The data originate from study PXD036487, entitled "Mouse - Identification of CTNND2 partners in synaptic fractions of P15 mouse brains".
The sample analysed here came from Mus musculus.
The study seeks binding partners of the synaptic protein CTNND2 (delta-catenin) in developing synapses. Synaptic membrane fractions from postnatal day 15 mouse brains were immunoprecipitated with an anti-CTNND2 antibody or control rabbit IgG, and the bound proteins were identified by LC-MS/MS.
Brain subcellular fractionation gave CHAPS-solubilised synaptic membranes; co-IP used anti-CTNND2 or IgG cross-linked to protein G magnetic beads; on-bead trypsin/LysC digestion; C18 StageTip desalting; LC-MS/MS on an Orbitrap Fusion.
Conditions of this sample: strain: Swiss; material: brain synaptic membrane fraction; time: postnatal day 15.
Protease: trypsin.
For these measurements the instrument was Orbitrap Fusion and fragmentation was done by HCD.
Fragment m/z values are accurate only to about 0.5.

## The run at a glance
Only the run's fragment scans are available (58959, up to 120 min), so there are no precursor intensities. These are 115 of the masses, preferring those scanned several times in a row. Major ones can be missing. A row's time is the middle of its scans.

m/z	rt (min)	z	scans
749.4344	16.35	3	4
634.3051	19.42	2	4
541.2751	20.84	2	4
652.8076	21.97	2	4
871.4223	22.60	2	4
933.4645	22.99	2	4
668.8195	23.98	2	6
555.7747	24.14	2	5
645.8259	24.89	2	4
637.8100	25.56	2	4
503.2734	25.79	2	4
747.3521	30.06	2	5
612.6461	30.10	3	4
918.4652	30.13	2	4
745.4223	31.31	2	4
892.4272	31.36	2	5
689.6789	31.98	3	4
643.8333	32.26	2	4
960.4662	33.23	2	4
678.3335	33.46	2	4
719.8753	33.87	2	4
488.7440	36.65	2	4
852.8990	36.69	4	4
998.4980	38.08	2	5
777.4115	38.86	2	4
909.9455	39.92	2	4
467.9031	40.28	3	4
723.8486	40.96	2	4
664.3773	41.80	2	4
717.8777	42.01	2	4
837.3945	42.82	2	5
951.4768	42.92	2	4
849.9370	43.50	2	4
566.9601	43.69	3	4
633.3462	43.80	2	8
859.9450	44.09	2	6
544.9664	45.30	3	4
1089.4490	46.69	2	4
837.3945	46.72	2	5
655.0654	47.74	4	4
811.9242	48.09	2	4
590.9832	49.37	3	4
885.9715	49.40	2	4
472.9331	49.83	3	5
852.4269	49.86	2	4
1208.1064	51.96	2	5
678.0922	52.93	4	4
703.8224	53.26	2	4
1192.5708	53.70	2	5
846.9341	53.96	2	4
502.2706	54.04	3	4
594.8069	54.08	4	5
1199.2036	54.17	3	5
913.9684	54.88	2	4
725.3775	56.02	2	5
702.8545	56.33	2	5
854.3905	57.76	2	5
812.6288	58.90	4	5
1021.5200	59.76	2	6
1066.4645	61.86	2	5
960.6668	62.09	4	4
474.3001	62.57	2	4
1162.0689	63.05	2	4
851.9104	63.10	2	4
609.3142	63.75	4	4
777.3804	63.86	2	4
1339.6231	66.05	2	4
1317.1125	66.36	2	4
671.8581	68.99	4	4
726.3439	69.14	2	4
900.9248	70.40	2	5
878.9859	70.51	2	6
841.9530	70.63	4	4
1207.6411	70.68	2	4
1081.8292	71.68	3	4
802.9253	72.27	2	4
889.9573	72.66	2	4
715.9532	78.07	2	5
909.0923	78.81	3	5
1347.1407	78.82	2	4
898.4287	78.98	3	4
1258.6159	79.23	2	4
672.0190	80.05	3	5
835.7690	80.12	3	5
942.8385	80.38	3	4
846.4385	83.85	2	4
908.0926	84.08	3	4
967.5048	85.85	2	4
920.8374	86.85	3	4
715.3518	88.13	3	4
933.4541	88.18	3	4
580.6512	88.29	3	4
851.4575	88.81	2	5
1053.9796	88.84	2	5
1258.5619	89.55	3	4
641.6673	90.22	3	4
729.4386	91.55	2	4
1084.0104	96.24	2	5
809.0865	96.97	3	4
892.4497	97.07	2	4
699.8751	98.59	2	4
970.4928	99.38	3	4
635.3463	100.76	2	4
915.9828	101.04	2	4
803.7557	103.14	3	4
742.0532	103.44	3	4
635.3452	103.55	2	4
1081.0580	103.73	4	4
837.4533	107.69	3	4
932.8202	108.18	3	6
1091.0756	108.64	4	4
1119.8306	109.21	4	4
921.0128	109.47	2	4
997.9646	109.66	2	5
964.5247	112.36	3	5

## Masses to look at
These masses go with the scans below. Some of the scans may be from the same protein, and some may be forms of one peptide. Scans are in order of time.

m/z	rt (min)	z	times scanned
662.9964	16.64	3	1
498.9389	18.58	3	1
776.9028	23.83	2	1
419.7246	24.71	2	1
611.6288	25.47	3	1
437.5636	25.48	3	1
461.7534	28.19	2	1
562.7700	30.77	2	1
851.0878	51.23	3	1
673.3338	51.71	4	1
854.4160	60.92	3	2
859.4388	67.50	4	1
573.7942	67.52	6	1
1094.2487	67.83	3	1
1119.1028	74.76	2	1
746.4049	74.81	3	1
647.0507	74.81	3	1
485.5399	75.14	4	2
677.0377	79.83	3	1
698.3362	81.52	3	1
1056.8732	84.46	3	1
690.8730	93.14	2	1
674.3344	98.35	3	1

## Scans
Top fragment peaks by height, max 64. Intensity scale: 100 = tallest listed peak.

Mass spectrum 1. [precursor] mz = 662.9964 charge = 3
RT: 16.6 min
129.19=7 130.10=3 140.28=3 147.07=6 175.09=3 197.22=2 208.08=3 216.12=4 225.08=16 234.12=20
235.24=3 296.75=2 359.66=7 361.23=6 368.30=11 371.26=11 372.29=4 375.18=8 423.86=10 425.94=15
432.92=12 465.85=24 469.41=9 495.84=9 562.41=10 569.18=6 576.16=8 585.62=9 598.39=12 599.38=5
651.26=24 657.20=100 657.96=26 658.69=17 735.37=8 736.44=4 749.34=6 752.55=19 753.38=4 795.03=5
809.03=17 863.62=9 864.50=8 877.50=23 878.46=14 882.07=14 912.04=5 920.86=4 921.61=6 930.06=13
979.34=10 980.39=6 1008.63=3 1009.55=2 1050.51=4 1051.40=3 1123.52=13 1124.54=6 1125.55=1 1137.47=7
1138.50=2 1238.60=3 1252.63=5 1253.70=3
What each peak is:
- y1, 147.07
- y2-H2O, 216.12
- b2, 225.08
- y2, 234.12
- y6^2, 368.30
- y3, 371.26
- y3+i, 372.29
- b7^2 or b11^3, 375.18
- b8^2, 425.94
- y7^2, 432.92
- b9^2, 469.41
- b10-H2O^2, 495.84
- b11^2, 562.41
- b16^3, 585.62
- y5, 598.39
- y5+i, 599.38
- precursor-H2O^3, 657.20
- y6, 735.37
- y6+i, 736.44
- b7, 749.34
- b14^2, 752.55
- b15^2, 809.03
- b16^2, 877.50
- y16^2, 882.07
- b17-H2O^2, 912.04
- b17^2, 920.86
- y8, 979.34
- y8+i, 980.39
- b10, 1008.63
- b10+i, 1009.55
- y9, 1050.51
- y9+i, 1051.40
- b11, 1123.52
- b11+i, 1124.54
- y10, 1137.47
- y10+i, 1138.50
- y11, 1238.60
- b12, 1252.63
- b12+i, 1253.70
Shortlist: {"SHGRTPLTSADEHNIHSK": "almost certain"}
Protein: Centrosomal protein of 170 kDa (Cep170, Q6A065)

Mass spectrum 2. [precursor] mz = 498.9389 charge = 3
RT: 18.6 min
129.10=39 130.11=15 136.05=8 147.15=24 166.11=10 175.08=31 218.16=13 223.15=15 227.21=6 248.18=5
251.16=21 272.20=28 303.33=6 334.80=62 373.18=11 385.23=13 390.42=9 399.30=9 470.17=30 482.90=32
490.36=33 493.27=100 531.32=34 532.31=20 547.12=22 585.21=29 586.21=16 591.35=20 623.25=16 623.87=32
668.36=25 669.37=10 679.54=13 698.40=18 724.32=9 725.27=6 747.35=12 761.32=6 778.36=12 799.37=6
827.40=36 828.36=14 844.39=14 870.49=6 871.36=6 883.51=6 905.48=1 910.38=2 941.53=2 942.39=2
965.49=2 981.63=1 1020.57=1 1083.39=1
What each peak is:
- y1, 175.08
- y2, 303.33
- y5^2, 334.80
- y3-NH3, 385.23
- y6-H2O^2, 390.42
- y6^2, 399.30
- b8^2, 482.90
- precursor-H2O^3, 493.27
- y4, 531.32
- b9^2, 547.12
- b5, 585.21
- y5, 668.36
- y5+i, 669.37
- b6, 698.40
- a7, 799.37
- b7, 827.40
- b7+i, 828.36
Shortlist: {"AREVELEHEVKR": "almost certain"}
Protein: Rab11 family-interacting protein 4 (Rab11fip4, Q8BQP8)

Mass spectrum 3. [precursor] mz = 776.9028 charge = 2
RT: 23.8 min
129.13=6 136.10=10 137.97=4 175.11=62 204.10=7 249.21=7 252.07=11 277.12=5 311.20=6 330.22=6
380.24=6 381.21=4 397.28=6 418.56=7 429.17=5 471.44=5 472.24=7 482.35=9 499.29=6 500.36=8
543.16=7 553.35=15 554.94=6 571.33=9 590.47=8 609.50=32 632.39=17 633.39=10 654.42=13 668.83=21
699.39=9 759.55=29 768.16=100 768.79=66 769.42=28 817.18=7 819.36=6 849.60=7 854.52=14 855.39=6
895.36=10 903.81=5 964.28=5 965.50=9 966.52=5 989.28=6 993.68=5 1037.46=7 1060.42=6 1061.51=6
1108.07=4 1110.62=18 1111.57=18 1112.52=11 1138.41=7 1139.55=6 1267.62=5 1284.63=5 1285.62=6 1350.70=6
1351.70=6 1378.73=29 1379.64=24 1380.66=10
What each peak is:
- immonium Y, 136.10
- y1, 175.11
- b2, 252.07
- b3, 380.24
- b4, 543.16
- b11^2, 632.39
- b5, 699.39
- precursor-H2O^2, 768.16
- precursor-NH3^2, 768.79
- y8, 854.52
- y8+i, 855.39
- b7, 895.36
- y11-NH3, 1284.63
- a12, 1350.70
- b12, 1378.73
- b12+i, 1379.64
Shortlist: {"NHQYRPVPTLGDR": "almost certain"}
Protein: a variant or close relative of Neuronal membrane glycoprotein M6-b (Gpm6b, P35803)

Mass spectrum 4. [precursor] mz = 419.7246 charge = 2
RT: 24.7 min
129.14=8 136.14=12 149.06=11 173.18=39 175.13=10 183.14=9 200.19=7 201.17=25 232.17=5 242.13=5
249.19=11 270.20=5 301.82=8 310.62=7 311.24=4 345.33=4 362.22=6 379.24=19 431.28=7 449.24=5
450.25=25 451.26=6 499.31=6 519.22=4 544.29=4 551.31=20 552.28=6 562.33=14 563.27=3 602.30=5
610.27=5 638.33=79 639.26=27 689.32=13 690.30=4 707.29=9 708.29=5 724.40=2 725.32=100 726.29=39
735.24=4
What each peak is:
- a2, 173.18
- y1, 175.13
- b2-H2O, 183.14
- b2, 201.17
- y2, 232.17
- b3-H2O, 270.20
- y3-NH3, 362.22
- y3, 379.24
- y4, 450.25
- y4+i, 451.26
- y5, 551.31
- y5+i, 552.28
- y6, 638.33
- y6+i, 639.26
- y7-H2O, 707.29
- y7, 725.32
- y7+i, 726.29
Shortlist: {"ISSTAFGR": "almost certain"}
Protein: Rab11 family-interacting protein 4 (Rab11fip4, Q8BQP8)

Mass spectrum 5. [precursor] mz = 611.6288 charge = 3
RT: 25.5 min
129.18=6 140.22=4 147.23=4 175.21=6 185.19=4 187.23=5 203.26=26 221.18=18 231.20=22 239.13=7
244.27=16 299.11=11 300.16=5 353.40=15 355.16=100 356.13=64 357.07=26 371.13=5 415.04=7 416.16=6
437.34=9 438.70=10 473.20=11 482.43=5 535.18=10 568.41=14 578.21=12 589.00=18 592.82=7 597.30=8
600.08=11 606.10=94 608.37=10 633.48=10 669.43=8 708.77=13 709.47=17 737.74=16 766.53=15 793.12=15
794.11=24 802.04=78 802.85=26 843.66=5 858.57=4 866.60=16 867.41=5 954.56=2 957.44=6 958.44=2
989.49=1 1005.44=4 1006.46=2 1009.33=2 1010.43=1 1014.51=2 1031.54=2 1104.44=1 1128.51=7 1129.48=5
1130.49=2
What each peak is:
- y1, 175.21
- b2, 231.20
- y5^2, 353.40
- b8^2, 415.04
- y3, 437.34
- y7^2, 438.70
- y12^3, 473.20
- y14^3, 535.18
- y4, 568.41
- y15^3, 578.21
- b12^2, 633.48
- y12^2, 708.77
- y13^2, 766.53
- y14-H2O^2, 793.12
- y14^2, 802.04
- y15^2, 866.60
- b9, 957.44
- b9+i, 958.44
- y8, 1005.44
- y8+i, 1006.46
- b10, 1014.51
- y9, 1104.44
- b11, 1128.51
- b11+i, 1129.48
Shortlist: {"TEADGRVVEGNHMVYR": "almost certain"}
Protein: Cytohesin-2 (Cyth2, P63034)

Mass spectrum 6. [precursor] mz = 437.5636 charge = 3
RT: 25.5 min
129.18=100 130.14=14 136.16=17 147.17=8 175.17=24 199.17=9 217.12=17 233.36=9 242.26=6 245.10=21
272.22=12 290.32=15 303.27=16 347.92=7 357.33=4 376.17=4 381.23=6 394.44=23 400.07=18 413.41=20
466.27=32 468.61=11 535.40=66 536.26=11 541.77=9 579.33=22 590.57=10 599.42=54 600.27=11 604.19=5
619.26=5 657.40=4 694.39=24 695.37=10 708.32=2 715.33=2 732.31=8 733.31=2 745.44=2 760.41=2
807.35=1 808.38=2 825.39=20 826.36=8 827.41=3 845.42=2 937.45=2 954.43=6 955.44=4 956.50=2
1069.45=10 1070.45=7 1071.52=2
What each peak is:
- immonium Y, 136.16
- y1, 175.17
- b2, 242.26
- y4^2, 290.32
- y2, 303.27
- y5^2, 347.92
- y9^3, 400.07
- y6^2, 413.41
- y3, 466.27
- y8^2, 535.40
- y4, 579.33
- y9^2, 599.42
- y5, 694.39
- y5+i, 695.37
- b6-NH3, 715.33
- b6, 732.31
- b6+i, 733.31
- y6-NH3, 808.38
- y6, 825.39
- y6+i, 826.36
- b7, 845.42
- y7, 954.43
- y7+i, 955.44
- y8, 1069.45
- y8+i, 1070.45
Shortlist: {"LKDEMDLYKR": "almost certain"}
Protein: Rab11 family-interacting protein 4 (Rab11fip4, Q8BQP8)

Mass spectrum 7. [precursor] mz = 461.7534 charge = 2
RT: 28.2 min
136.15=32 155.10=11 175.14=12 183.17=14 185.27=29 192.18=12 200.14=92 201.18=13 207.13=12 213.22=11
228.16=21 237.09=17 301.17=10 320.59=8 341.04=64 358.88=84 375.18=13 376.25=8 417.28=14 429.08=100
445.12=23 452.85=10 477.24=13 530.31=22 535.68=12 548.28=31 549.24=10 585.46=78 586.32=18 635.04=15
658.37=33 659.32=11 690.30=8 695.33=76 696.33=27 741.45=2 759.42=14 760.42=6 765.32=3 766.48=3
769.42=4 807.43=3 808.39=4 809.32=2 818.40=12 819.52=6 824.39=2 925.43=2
What each peak is:
- a2, 200.14
- b2, 228.16
- b3, 375.18
- precursor-H2O^2, 452.85
- y4, 477.24
- y5-H2O or b5-NH3, 530.31
- y5, 548.28
- y5+i, 549.24
- y6, 695.33
- y6+i, 696.33
- b7-NH3, 759.42
- b7-NH3+i, 760.42
- y7, 808.39
- y7+i, 809.32
Shortlist: {"NLFATQTK": "almost certain"}
Protein: Rab11 family-interacting protein 4 (Rab11fip4, Q8BQP8)

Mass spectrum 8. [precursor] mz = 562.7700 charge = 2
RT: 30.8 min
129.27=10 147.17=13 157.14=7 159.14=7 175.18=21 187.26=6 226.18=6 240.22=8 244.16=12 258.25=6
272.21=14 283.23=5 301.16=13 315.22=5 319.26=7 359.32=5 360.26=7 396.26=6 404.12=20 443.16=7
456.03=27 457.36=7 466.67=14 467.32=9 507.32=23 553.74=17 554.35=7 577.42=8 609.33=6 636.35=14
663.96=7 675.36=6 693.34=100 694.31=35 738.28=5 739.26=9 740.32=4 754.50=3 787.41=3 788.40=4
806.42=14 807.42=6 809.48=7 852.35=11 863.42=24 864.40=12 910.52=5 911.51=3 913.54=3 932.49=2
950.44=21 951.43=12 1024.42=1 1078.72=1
What each peak is:
- a2, 147.17
- y1 or b2, 175.18
- b3-H2O, 244.16
- b4-H2O, 301.16
- y3, 360.26
- y4, 507.32
- precursor-H2O^2, 553.74
- y5, 636.35
- y6-H2O, 675.36
- y6, 693.34
- y6+i, 694.31
- y7-H2O, 788.40
- y7, 806.42
- y7+i, 807.42
- y8, 863.42
- y8+i, 864.40
- y9 or b10, 950.44
Shortlist: {"SSSGLGEFNAR": "almost certain"}
Protein: Rab11 family-interacting protein 4 (Rab11fip4, Q8BQP8)

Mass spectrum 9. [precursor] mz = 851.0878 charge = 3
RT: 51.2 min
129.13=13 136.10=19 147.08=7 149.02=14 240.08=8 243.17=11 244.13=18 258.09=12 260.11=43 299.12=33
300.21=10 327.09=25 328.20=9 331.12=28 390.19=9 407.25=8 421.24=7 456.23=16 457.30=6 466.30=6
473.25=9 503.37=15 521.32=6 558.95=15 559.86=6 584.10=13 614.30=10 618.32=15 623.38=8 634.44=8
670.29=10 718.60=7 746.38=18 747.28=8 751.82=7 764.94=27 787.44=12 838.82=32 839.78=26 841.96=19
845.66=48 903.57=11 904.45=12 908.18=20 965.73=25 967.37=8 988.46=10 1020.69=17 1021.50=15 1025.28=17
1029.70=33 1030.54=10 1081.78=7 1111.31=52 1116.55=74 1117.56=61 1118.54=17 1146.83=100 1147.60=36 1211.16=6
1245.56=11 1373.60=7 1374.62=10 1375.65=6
What each peak is:
- immonium Y, 136.10
- y2-H2O, 244.13
- b2, 260.11
- b3, 331.12
- y3, 390.19
- a4, 466.30
- y4, 503.37
- y9^2, 558.95
- y10-H2O^2, 614.30
- y5, 618.32
- y10^2, 623.38
- b12^2, 718.60
- y6, 746.38
- y6+i, 747.28
- y12^2, 751.82
- y19^3, 764.94
- y13^2, 787.44
- b15^2, 903.57
- y15^2, 908.18
- y16^2, 965.73
- b16^2, 967.37
- y8, 988.46
- y17-H2O^2, 1020.69
- b17^2, 1025.28
- y17^2, 1029.70
- b18^2, 1081.78
- y18^2, 1111.31
- y9, 1116.55
- y9+i, 1117.56
- y19^2, 1146.83
- y10, 1245.56
- y11, 1374.62
- y11+i, 1375.65
Shortlist: {"MQAYQDIKAKEEQELQDIQSR": "almost certain"}
Protein: Neuronal membrane glycoprotein M6-b (Gpm6b, P35803)

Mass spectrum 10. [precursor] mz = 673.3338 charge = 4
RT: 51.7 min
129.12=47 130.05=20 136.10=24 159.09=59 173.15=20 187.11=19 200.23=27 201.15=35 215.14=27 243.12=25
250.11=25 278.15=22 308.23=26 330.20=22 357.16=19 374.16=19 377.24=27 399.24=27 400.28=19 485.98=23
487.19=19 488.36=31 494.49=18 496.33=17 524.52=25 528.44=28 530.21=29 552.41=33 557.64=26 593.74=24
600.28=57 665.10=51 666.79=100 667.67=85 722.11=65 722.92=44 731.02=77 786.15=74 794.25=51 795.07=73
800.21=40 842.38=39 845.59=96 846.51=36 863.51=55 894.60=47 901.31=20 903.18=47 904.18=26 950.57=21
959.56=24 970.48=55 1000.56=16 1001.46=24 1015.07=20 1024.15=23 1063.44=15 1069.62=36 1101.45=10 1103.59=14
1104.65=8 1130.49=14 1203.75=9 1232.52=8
What each peak is:
- b4^2 or a2, 200.23
- b4, 399.24
- b5, 496.33
- y11^2, 666.79
- y12^2, 731.02
- y13^2, 795.07
- y14^2, 845.59
- y15^2, 903.18
- y16-H2O^2, 950.57
- y16^2, 959.56
- b9, 1000.56
- y17-H2O^2, 1015.07
- y17^2, 1024.15
- b10, 1101.45
Shortlist: {"KVGNPFELDTQQGPQVDKEQFER with an M+1 precursor": "about even", "KVGN(+0.98)PFELDTQQGPQVDKEQFER": "less likely", "KVGNPFELDTQ(+0.98)QGPQVDKEQFER": "less likely", "KVGNPFELDTQQ(+0.98)GPQVDKEQFER": "less likely"}
Protein: Aldehyde dehydrogenase X, mitochondrial (Aldh1b1, Q9CZS1)

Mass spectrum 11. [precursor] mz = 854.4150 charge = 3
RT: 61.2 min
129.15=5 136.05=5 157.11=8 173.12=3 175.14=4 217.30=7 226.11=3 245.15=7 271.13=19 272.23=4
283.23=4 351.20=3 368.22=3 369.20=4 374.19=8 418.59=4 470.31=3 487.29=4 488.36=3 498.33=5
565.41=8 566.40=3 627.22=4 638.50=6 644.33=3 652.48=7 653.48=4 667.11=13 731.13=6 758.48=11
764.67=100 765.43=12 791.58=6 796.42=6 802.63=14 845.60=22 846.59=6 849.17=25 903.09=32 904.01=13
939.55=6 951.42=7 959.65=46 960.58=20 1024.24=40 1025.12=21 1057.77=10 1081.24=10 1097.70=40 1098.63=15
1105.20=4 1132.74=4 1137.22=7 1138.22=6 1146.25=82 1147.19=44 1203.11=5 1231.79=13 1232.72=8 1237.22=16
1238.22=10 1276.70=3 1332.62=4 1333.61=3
What each peak is:
- a2, 129.15
- b2, 157.11
- y1, 175.14
- y3^2, 226.11
- b3, 271.13
- b4-NH3, 351.20
- b4, 368.22
- b5-NH3, 498.33
- b6-NH3, 627.22
- y10^2, 638.50
- b6, 644.33
- y11^2, 667.11
- y12^2, 731.13
- y19-H2O^3, 758.48
- y19^3, 764.67
- y20^3, 802.63
- y14^2, 845.60
- y15^2, 903.09
- y7, 951.42
- y16^2, 959.65
- y17^2, 1024.24
- y18^2, 1097.70
- y19^2, 1146.25
- y20^2, 1203.11
- y21^2, 1231.79
- y11, 1332.62
- y11+i, 1333.61
Shortlist: {"VGNPFELDTQQGPQVDKEQFER": "almost certain"}
Protein: Aldehyde dehydrogenase X, mitochondrial (Aldh1b1, Q9CZS1)

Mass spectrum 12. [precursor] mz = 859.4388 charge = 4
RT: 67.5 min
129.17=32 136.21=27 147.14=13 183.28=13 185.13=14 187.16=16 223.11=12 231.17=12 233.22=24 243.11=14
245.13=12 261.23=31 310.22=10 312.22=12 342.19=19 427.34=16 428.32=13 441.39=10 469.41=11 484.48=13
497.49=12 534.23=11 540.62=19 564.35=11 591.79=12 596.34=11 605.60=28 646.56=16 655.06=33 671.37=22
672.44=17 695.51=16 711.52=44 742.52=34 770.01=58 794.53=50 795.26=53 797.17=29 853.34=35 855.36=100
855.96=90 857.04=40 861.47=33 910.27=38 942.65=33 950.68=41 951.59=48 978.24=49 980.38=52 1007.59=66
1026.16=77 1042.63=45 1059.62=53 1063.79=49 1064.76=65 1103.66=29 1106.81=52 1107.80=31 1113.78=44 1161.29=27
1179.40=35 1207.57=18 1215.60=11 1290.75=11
What each peak is:
- y1-H2O, 129.17
- immonium Y, 136.21
- y1, 147.14
- a2, 233.22
- b2-H2O, 243.11
- b2, 261.23
- b3-H2O, 342.19
- a4, 469.41
- b8^2, 484.48
- b4, 497.49
- y5, 534.23
- b10^2, 605.60
- b11^2, 655.06
- y6, 671.37
- b12^2, 711.52
- y7, 742.52
- b20^3, 794.53
- y26^3, 980.38
- y18^2, 1007.59
- y27^3, 1026.16
- y20^2, 1113.78
Shortlist: {"FLVHNVKELEVLLM(+15.99)CNKSYCAEIAHNVSSK": "almost certain"}
Protein: Large ribosomal subunit protein eL32 (Rpl32, P62911)

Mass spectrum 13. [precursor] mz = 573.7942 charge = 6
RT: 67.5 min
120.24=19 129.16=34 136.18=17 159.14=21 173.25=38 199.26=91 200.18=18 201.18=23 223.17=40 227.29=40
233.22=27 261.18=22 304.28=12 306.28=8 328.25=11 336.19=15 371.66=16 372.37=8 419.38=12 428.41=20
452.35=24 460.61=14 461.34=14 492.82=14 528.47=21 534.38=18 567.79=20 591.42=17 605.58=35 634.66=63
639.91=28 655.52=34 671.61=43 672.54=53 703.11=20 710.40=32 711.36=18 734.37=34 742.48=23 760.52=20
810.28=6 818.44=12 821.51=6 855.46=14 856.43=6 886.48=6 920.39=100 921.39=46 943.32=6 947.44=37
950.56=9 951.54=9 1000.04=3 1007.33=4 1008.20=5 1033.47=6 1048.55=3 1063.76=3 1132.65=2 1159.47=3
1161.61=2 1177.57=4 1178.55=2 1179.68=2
What each peak is:
- immonium F, 120.24
- y1-H2O, 129.16
- immonium Y, 136.18
- a2, 233.22
- b2, 261.18
- y3-NH3, 304.28
- b5^2, 306.28
- y6^2, 336.19
- y7^2, 371.66
- y8^2, 428.41
- y9^2, 492.82
- y10^2, 528.47
- y5, 534.38
- b10^2, 605.58
- y6, 671.61
- y18^3, 672.54
- b6, 710.40
- b6+i, 711.36
- y7, 742.48
- b7-NH3, 821.51
- y8, 855.46
- y8+i, 856.43
- b16^2 or b8-NH3, 950.56
- y17^2, 951.54
- y18^2, 1008.20
- b9-NH3, 1063.76
Shortlist: {"FLVHNVKELEVLLM(+15.99)CN(+0.98)KSYCAEIAHNVSSK with an M+2 precursor": "more likely than not", "FLVHNVKELEVLLM(+15.99)CNKSYCAEIAHNVSSK with an M+3 precursor": "less likely", "FLVHN(+0.98)VKELEVLLM(+15.99)CNKSYCAEIAHNVSSK with an M+2 precursor": "less likely"}
Protein: Large ribosomal subunit protein eL32 (Rpl32, P62911)

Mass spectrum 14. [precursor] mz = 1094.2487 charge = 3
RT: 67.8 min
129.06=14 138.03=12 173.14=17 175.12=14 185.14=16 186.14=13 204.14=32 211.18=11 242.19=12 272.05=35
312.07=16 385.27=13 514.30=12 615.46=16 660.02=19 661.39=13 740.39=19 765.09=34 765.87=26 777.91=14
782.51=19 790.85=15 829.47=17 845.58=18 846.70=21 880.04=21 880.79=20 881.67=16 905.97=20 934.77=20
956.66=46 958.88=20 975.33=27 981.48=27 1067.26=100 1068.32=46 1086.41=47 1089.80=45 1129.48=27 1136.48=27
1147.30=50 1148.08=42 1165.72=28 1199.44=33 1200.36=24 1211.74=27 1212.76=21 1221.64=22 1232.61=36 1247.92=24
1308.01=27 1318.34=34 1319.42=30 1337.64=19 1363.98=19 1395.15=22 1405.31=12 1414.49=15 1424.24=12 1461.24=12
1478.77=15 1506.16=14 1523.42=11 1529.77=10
What each peak is: nothing assigned
Shortlist: unidentified

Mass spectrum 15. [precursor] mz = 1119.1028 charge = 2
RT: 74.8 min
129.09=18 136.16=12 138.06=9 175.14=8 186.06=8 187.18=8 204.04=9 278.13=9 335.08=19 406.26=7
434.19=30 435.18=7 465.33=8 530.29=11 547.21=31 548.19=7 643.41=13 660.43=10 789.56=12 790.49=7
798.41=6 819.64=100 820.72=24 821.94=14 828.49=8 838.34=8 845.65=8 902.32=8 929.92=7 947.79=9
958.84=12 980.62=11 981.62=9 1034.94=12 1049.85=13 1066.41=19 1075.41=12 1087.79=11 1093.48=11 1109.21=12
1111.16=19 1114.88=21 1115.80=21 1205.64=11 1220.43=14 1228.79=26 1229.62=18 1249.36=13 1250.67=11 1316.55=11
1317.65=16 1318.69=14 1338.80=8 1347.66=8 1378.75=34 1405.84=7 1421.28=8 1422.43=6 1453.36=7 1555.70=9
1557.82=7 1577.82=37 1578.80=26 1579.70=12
What each peak is:
- y1-H2O, 129.09
- immonium Y, 136.16
- b2, 278.13
- b3, 335.08
- a4, 406.26
- b4, 434.19
- b4+i, 435.18
- b5-NH3, 530.29
- b5, 547.21
- b5+i, 548.19
- b6-NH3, 643.41
- b6, 660.43
- y13^2, 789.56
- b8-H2O or y15^2, 902.32
- y17^2 or b17-H2O^2, 980.62
- y11, 1317.65
- y11+i, 1318.69
- y13, 1577.82
- y13+i, 1578.80
Shortlist: {"NYGVIIPYPPSNRYETLLK": "highly likely"}
Protein: Cytoplasmic FMR1-interacting protein 2 (Cyfip2, Q5SQX6)

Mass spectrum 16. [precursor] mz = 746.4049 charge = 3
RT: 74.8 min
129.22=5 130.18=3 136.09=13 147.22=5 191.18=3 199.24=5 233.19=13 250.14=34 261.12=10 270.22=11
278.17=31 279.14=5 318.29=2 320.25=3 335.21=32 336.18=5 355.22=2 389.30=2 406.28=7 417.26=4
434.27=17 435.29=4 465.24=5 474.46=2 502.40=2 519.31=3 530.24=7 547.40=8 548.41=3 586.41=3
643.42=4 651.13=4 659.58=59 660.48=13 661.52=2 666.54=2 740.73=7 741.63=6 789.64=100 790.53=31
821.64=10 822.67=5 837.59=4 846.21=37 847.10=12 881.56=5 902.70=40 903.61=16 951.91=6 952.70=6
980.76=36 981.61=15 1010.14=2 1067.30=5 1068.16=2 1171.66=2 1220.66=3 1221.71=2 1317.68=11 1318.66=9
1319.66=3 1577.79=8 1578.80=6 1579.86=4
The same neutral mass as scan 15, at another charge and at about the same time. Shared peaks include scan 15's b2, b3, b4, b5, y11, y13 and y13^2.
What each peak is:
- y1-H2O, 129.22
- immonium Y, 136.09
- y1, 147.22
- a2, 250.14
- b2-NH3, 261.12
- b2, 278.17
- b3, 335.21
- a4, 406.28
- b4-NH3, 417.26
- b4, 434.27
- b4+i, 435.29
- y4, 474.46
- b5-NH3, 530.24
- b5, 547.40
- b5+i, 548.41
- y5-NH3, 586.41
- b6-NH3, 643.42
- y11^2, 659.58
- y13^2, 789.64
- y14^2, 846.21
- y15^2, 902.70
- y17^2, 980.76
- y10, 1220.66
- y10+i, 1221.71
- y11, 1317.68
- y11+i, 1318.66
- y13, 1577.79
- y13+i, 1578.80
Shortlist: {"NYGVIIPYPPSNRYETLLK": "almost certain"}
Protein: Cytoplasmic FMR1-interacting protein 2 (Cyfip2, Q5SQX6)

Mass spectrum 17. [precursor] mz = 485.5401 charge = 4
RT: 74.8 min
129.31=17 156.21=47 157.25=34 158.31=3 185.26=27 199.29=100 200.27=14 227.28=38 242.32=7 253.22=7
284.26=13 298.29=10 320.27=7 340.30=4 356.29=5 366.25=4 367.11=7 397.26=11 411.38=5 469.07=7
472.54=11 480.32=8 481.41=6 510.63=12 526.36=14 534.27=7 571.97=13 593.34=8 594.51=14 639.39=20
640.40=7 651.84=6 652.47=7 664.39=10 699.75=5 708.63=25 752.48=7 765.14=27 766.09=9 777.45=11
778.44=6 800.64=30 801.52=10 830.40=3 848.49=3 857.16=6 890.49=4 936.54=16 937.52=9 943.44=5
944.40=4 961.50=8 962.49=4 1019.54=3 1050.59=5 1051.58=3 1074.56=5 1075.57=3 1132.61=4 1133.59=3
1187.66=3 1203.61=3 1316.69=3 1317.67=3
What each peak is:
- y1, 156.21
- a2 or y3^2, 199.29
- b2, 227.28
- y2, 284.26
- y5^2, 320.27
- b3, 340.30
- y3, 397.26
- b4, 411.38
- y8^2, 469.07
- y13^3, 510.63
- y4, 526.36
- y15^3, 571.97
- y10^2 or b11^2, 594.51
- y5, 639.39
- y5+i, 640.40
- y11^2, 651.84
- y12^2, 708.63
- y13^2, 765.14
- y14^2, 800.64
- y15^2, 857.16
- y8, 936.54
- y8+i, 937.52
- y9, 1050.59
- y9+i, 1051.58
Shortlist: {"IILAILDHNPSILEIKH": "almost certain"}
Protein: Rab11 family-interacting protein 4 (Rab11fip4, Q8BQP8)

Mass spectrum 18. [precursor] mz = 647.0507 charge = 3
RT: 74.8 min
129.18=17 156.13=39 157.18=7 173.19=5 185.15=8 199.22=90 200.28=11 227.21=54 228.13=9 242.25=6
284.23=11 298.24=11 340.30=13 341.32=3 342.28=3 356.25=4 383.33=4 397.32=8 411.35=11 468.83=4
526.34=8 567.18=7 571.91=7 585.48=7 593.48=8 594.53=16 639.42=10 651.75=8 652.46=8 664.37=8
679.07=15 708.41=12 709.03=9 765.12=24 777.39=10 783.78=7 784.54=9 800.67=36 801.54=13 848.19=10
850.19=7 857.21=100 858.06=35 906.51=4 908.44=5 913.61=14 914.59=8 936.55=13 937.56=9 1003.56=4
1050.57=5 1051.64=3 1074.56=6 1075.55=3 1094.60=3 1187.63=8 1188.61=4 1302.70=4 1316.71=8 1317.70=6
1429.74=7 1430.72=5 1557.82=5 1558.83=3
The same neutral mass as scan 17, in a different charge state and at about the same time. The peaks in common include that scan's y8^2, y9, y11^2, y12^2, y13^2, y14^2, y15^2 and y15^3.
What each peak is:
- y1, 156.13
- a2, 199.22
- b2, 227.21
- y2, 284.23
- b3, 340.30
- a4, 383.33
- y3, 397.32
- b4, 411.35
- y8^2, 468.83
- y4, 526.34
- y15^3, 571.91
- y10^2 or b11^2, 594.53
- y5, 639.42
- y11^2, 651.75
- y12^2, 708.41
- y13^2, 765.12
- y14^2, 800.67
- y15-H2O^2, 848.19
- y15^2, 857.21
- y16^2, 913.61
- y8, 936.55
- y8+i, 937.56
- b9, 1003.56
- y9, 1050.57
- y9+i, 1051.64
- y10 or b11, 1187.63
- y11, 1302.70
Shortlist: {"IILAILDHNPSILEIKH": "almost certain"}
Protein: Rab11 family-interacting protein 4 (Rab11fip4, Q8BQP8)

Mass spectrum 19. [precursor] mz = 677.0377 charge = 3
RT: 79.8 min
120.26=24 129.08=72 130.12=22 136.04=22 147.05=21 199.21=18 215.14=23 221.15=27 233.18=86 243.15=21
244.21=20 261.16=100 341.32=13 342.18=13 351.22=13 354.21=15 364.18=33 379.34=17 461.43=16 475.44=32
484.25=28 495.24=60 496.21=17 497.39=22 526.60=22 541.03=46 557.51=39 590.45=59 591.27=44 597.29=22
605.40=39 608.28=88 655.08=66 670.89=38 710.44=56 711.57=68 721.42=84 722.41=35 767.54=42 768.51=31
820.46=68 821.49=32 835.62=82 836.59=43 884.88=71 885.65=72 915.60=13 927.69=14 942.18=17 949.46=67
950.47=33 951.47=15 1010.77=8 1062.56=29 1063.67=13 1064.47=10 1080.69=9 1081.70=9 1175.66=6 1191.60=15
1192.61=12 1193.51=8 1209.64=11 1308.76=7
Compared with scan 12, this peptide measures about 1405.63 Da lighter. Recurring here: that scan's b4, b8^2, b10^2, b11^2, b12^2 and y1. Moved by the same mass, divided by the ion's charge: scan 12's y27^3 to 557.51 (y14^3 here).
What each peak is:
- y1-H2O, 129.08
- y1, 147.05
- a2, 233.18
- b2-H2O or y2-H2O, 243.15
- y2 or b2, 261.16
- y3, 364.18
- y8^2, 475.44
- b8^2, 484.25
- y4, 495.24
- y4+i, 496.21
- b4, 497.39
- b9^2, 541.03
- y14^3, 557.51
- y15^3 or b15^3, 590.45
- b10^2, 605.40
- y5, 608.28
- b11^2, 655.08
- b6, 710.44
- b12^2, 711.57
- y6, 721.42
- y6+i, 722.41
- y7, 820.46
- y7+i, 821.49
- y14^2, 835.62
- y15^2 or b15^2, 884.88
- b16^2, 942.18
- y8, 949.46
- y8+i, 950.47
- y9, 1062.56
- y9+i, 1063.67
- b9, 1080.69
- y10, 1191.60
- y10+i, 1192.61
- b10, 1209.64
- b11, 1308.76
Shortlist: {"FLVHNVKELEVLLMCNK": "almost certain"}
Protein: Large ribosomal subunit protein eL32 (Rpl32, P62911)

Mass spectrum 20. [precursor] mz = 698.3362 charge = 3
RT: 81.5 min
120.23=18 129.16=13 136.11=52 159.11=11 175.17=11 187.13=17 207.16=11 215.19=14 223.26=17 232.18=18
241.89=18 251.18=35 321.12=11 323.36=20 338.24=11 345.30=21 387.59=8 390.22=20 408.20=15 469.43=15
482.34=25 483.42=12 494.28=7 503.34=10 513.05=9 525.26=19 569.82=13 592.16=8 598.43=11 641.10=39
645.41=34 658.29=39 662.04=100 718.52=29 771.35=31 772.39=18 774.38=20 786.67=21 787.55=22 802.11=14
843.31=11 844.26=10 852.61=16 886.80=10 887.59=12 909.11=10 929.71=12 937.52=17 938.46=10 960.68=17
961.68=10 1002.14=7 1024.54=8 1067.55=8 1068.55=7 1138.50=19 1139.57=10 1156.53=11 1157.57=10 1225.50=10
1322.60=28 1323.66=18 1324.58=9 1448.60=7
What each peak is:
- immonium Y, 136.11
- y1, 175.17
- y2-NH3, 215.19
- y2, 232.18
- y4^2, 241.89
- b2, 321.12
- y5^2, 323.36
- y3, 345.30
- b3-H2O, 390.22
- b3, 408.20
- y7^2 or b8-H2O^2, 469.43
- y4, 482.34
- y14^3, 525.26
- y10^2 or b11-H2O^2, 569.82
- y17^3, 641.10
- y5, 645.41
- b5, 658.29
- y12^2, 662.04
- y13^2, 718.52
- b6, 771.35
- b6+i, 772.39
- y6, 774.38
- y15^2, 843.31
- y16^2, 886.80
- y7, 937.52
- y7+i, 938.46
- y17^2, 960.68
- y8, 1024.54
- y10, 1138.50
- y10+i, 1139.57
- b11, 1156.53
- b11+i, 1157.57
- y11, 1225.50
- y12, 1322.60
- y12+i, 1323.66
- b13, 1448.60
Shortlist: {"(+42.01)-MFSLHLPSGGSYEYHLGR": "almost certain"}
Protein: SynGAP E alpha1 isoform (Syngap1, A0A2S1B6F9)

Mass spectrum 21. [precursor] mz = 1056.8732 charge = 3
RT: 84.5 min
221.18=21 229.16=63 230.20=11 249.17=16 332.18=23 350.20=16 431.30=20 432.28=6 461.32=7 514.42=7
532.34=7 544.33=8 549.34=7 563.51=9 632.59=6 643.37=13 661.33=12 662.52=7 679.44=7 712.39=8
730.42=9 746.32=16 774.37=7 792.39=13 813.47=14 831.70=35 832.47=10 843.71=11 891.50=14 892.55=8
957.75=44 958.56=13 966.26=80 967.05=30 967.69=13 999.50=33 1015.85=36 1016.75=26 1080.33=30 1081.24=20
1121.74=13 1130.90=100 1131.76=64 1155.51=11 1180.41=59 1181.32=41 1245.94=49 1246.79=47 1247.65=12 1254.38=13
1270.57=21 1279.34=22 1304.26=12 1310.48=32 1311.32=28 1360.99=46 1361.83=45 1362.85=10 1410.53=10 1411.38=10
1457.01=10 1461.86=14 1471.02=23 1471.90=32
What each peak is: nothing assigned
Shortlist: unknown

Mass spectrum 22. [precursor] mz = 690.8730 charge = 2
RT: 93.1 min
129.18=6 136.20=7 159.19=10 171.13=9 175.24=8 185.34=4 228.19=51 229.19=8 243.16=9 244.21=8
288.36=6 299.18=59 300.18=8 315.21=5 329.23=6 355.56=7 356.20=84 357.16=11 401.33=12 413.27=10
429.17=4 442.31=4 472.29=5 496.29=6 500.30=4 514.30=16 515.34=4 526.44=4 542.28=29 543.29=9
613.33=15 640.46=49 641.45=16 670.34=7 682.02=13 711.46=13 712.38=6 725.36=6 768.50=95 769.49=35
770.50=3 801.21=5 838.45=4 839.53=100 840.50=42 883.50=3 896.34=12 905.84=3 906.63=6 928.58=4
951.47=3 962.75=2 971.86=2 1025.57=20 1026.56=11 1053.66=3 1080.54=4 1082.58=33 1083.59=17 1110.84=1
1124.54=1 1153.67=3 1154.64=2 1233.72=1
What each peak is:
- immonium W, 159.19
- b2, 171.13
- y1, 175.24
- b3, 228.19
- y2, 288.36
- b4, 299.18
- b5, 356.20
- b5+i, 357.16
- y3, 401.33
- y4, 472.29
- a6, 514.30
- y5-NH3, 526.44
- b6, 542.28
- b7, 613.33
- y6, 640.46
- y6+i, 641.45
- b8, 670.34
- precursor-H2O^2, 682.02
- y7, 711.46
- y7+i, 712.38
- y8, 768.50
- y8+i, 769.49
- b10, 838.45
- y9, 839.53
- y9+i, 840.50
- y10, 1025.57
- y10+i, 1026.56
- y11, 1082.58
- y11+i, 1083.59
- y12, 1153.67
- y12+i, 1154.64
Shortlist: {"(+42.01)-AGGAGWAGAPAALLR": "almost certain"}
Protein: Rab11 family-interacting protein 4 (Rab11fip4, Q8BQP8)

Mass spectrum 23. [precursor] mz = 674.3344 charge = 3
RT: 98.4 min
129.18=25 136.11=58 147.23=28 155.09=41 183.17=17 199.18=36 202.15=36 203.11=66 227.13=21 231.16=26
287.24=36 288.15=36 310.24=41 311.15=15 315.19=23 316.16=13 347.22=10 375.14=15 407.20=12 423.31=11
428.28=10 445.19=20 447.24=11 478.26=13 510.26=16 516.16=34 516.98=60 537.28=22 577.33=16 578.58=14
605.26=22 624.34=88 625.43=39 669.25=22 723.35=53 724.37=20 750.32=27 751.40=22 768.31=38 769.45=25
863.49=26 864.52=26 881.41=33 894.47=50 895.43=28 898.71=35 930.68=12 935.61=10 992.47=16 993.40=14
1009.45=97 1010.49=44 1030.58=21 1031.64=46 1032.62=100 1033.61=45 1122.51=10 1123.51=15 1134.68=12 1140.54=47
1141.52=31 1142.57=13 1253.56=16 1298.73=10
What each peak is:
- y1-H2O, 129.18
- immonium Y, 136.11
- y1, 147.23
- a2, 203.11
- b2, 231.16
- b3, 288.15
- y2, 310.24
- a4, 407.20
- y3, 423.31
- y4, 537.28
- a6, 577.33
- b6, 605.26
- y5, 624.34
- y5+i, 625.43
- y6, 723.35
- y6+i, 724.37
- b7-H2O, 750.32
- b7, 768.31
- b7+i, 769.45
- b8-H2O, 863.49
- b8, 881.41
- y8, 894.47
- y8+i, 895.43
- y9-NH3, 992.47
- y9, 1009.45
- y9+i, 1010.49
- y10-NH3, 1123.51
- y10, 1140.54
- y10+i, 1141.52
- y11, 1253.56
- b12, 1298.73
Shortlist: {"VMGFGLYLMDGNVSNIYK": "almost certain"}
Protein: Cytoplasmic FMR1-interacting protein 2 (Cyfip2, Q5SQX6)

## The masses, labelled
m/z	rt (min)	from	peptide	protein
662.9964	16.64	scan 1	SHGRTPLTSADEHNIHSK	Cep170
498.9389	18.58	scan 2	AREVELEHEVKR	Rab11fip4
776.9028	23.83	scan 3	NHQYRPVPTLGDR	a variant or close relative of Gpm6b
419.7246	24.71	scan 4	ISSTAFGR	Rab11fip4
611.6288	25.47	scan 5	TEADGRVVEGNHMVYR	Cyth2
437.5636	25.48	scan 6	LKDEMDLYKR	Rab11fip4
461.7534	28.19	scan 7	NLFATQTK	Rab11fip4
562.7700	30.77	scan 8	SSSGLGEFNAR	Rab11fip4
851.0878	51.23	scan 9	MQAYQDIKAKEEQELQDIQSR	Gpm6b
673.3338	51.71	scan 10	KVGNPFELDTQQGPQVDKEQFER with an M+1 precursor (modification uncertain)	Aldh1b1
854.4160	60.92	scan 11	VGNPFELDTQQGPQVDKEQFER	Aldh1b1
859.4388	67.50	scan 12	FLVHNVKELEVLLM(+15.99)CNKSYCAEIAHNVSSK	Rpl32
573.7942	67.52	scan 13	FLVHNVKELEVLLM(+15.99)CN(+0.98)KSYCAEIAHNVSSK with an M+2 precursor (uncertain)	Rpl32
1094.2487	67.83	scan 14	unknown	-
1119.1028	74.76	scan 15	NYGVIIPYPPSNRYETLLK	Cyfip2
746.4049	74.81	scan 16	NYGVIIPYPPSNRYETLLK	Cyfip2
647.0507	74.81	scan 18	IILAILDHNPSILEIKH	Rab11fip4
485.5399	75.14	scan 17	IILAILDHNPSILEIKH	Rab11fip4
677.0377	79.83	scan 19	FLVHNVKELEVLLMCNK	Rpl32
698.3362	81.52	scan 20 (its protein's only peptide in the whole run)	(+42.01)-MFSLHLPSGGSYEYHLGR	Syngap1 (rests on one peptide)
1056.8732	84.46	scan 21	unknown	-
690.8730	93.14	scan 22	(+42.01)-AGGAGWAGAPAALLR	Rab11fip4
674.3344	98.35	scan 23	VMGFGLYLMDGNVSNIYK	Cyfip2

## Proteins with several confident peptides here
- Scans 2, 4, 6, 7, 8, 17, 18 and 22: 7 peptides of Rab11 family-interacting protein 4 (Rab11fip4, Q8BQP8). These scans cover residues 2-16, 302-309, 467-476, 524-546, 575-582 and 619-635 of its 635 residues.
- Scans 3 and 9: 2 peptides of Neuronal membrane glycoprotein M6-b (Gpm6b, P35803) or of its close relatives.
- Scans 10 and 11: 2 peptides of Aldehyde dehydrogenase X, mitochondrial (Aldh1b1, Q9CZS1). These scans cover residues 349-371 of its 519 residues.
- Scans 12, 13 and 19: 2 peptides of Large ribosomal subunit protein eL32 (Rpl32, P62911). These scans cover residues 77-106 of its 135 residues.
- Scans 15, 16 and 23: 2 peptides of Cytoplasmic FMR1-interacting protein 2 (Cyfip2, Q5SQX6). These scans cover residues 266-283 and 732-750 of its 1253 residues.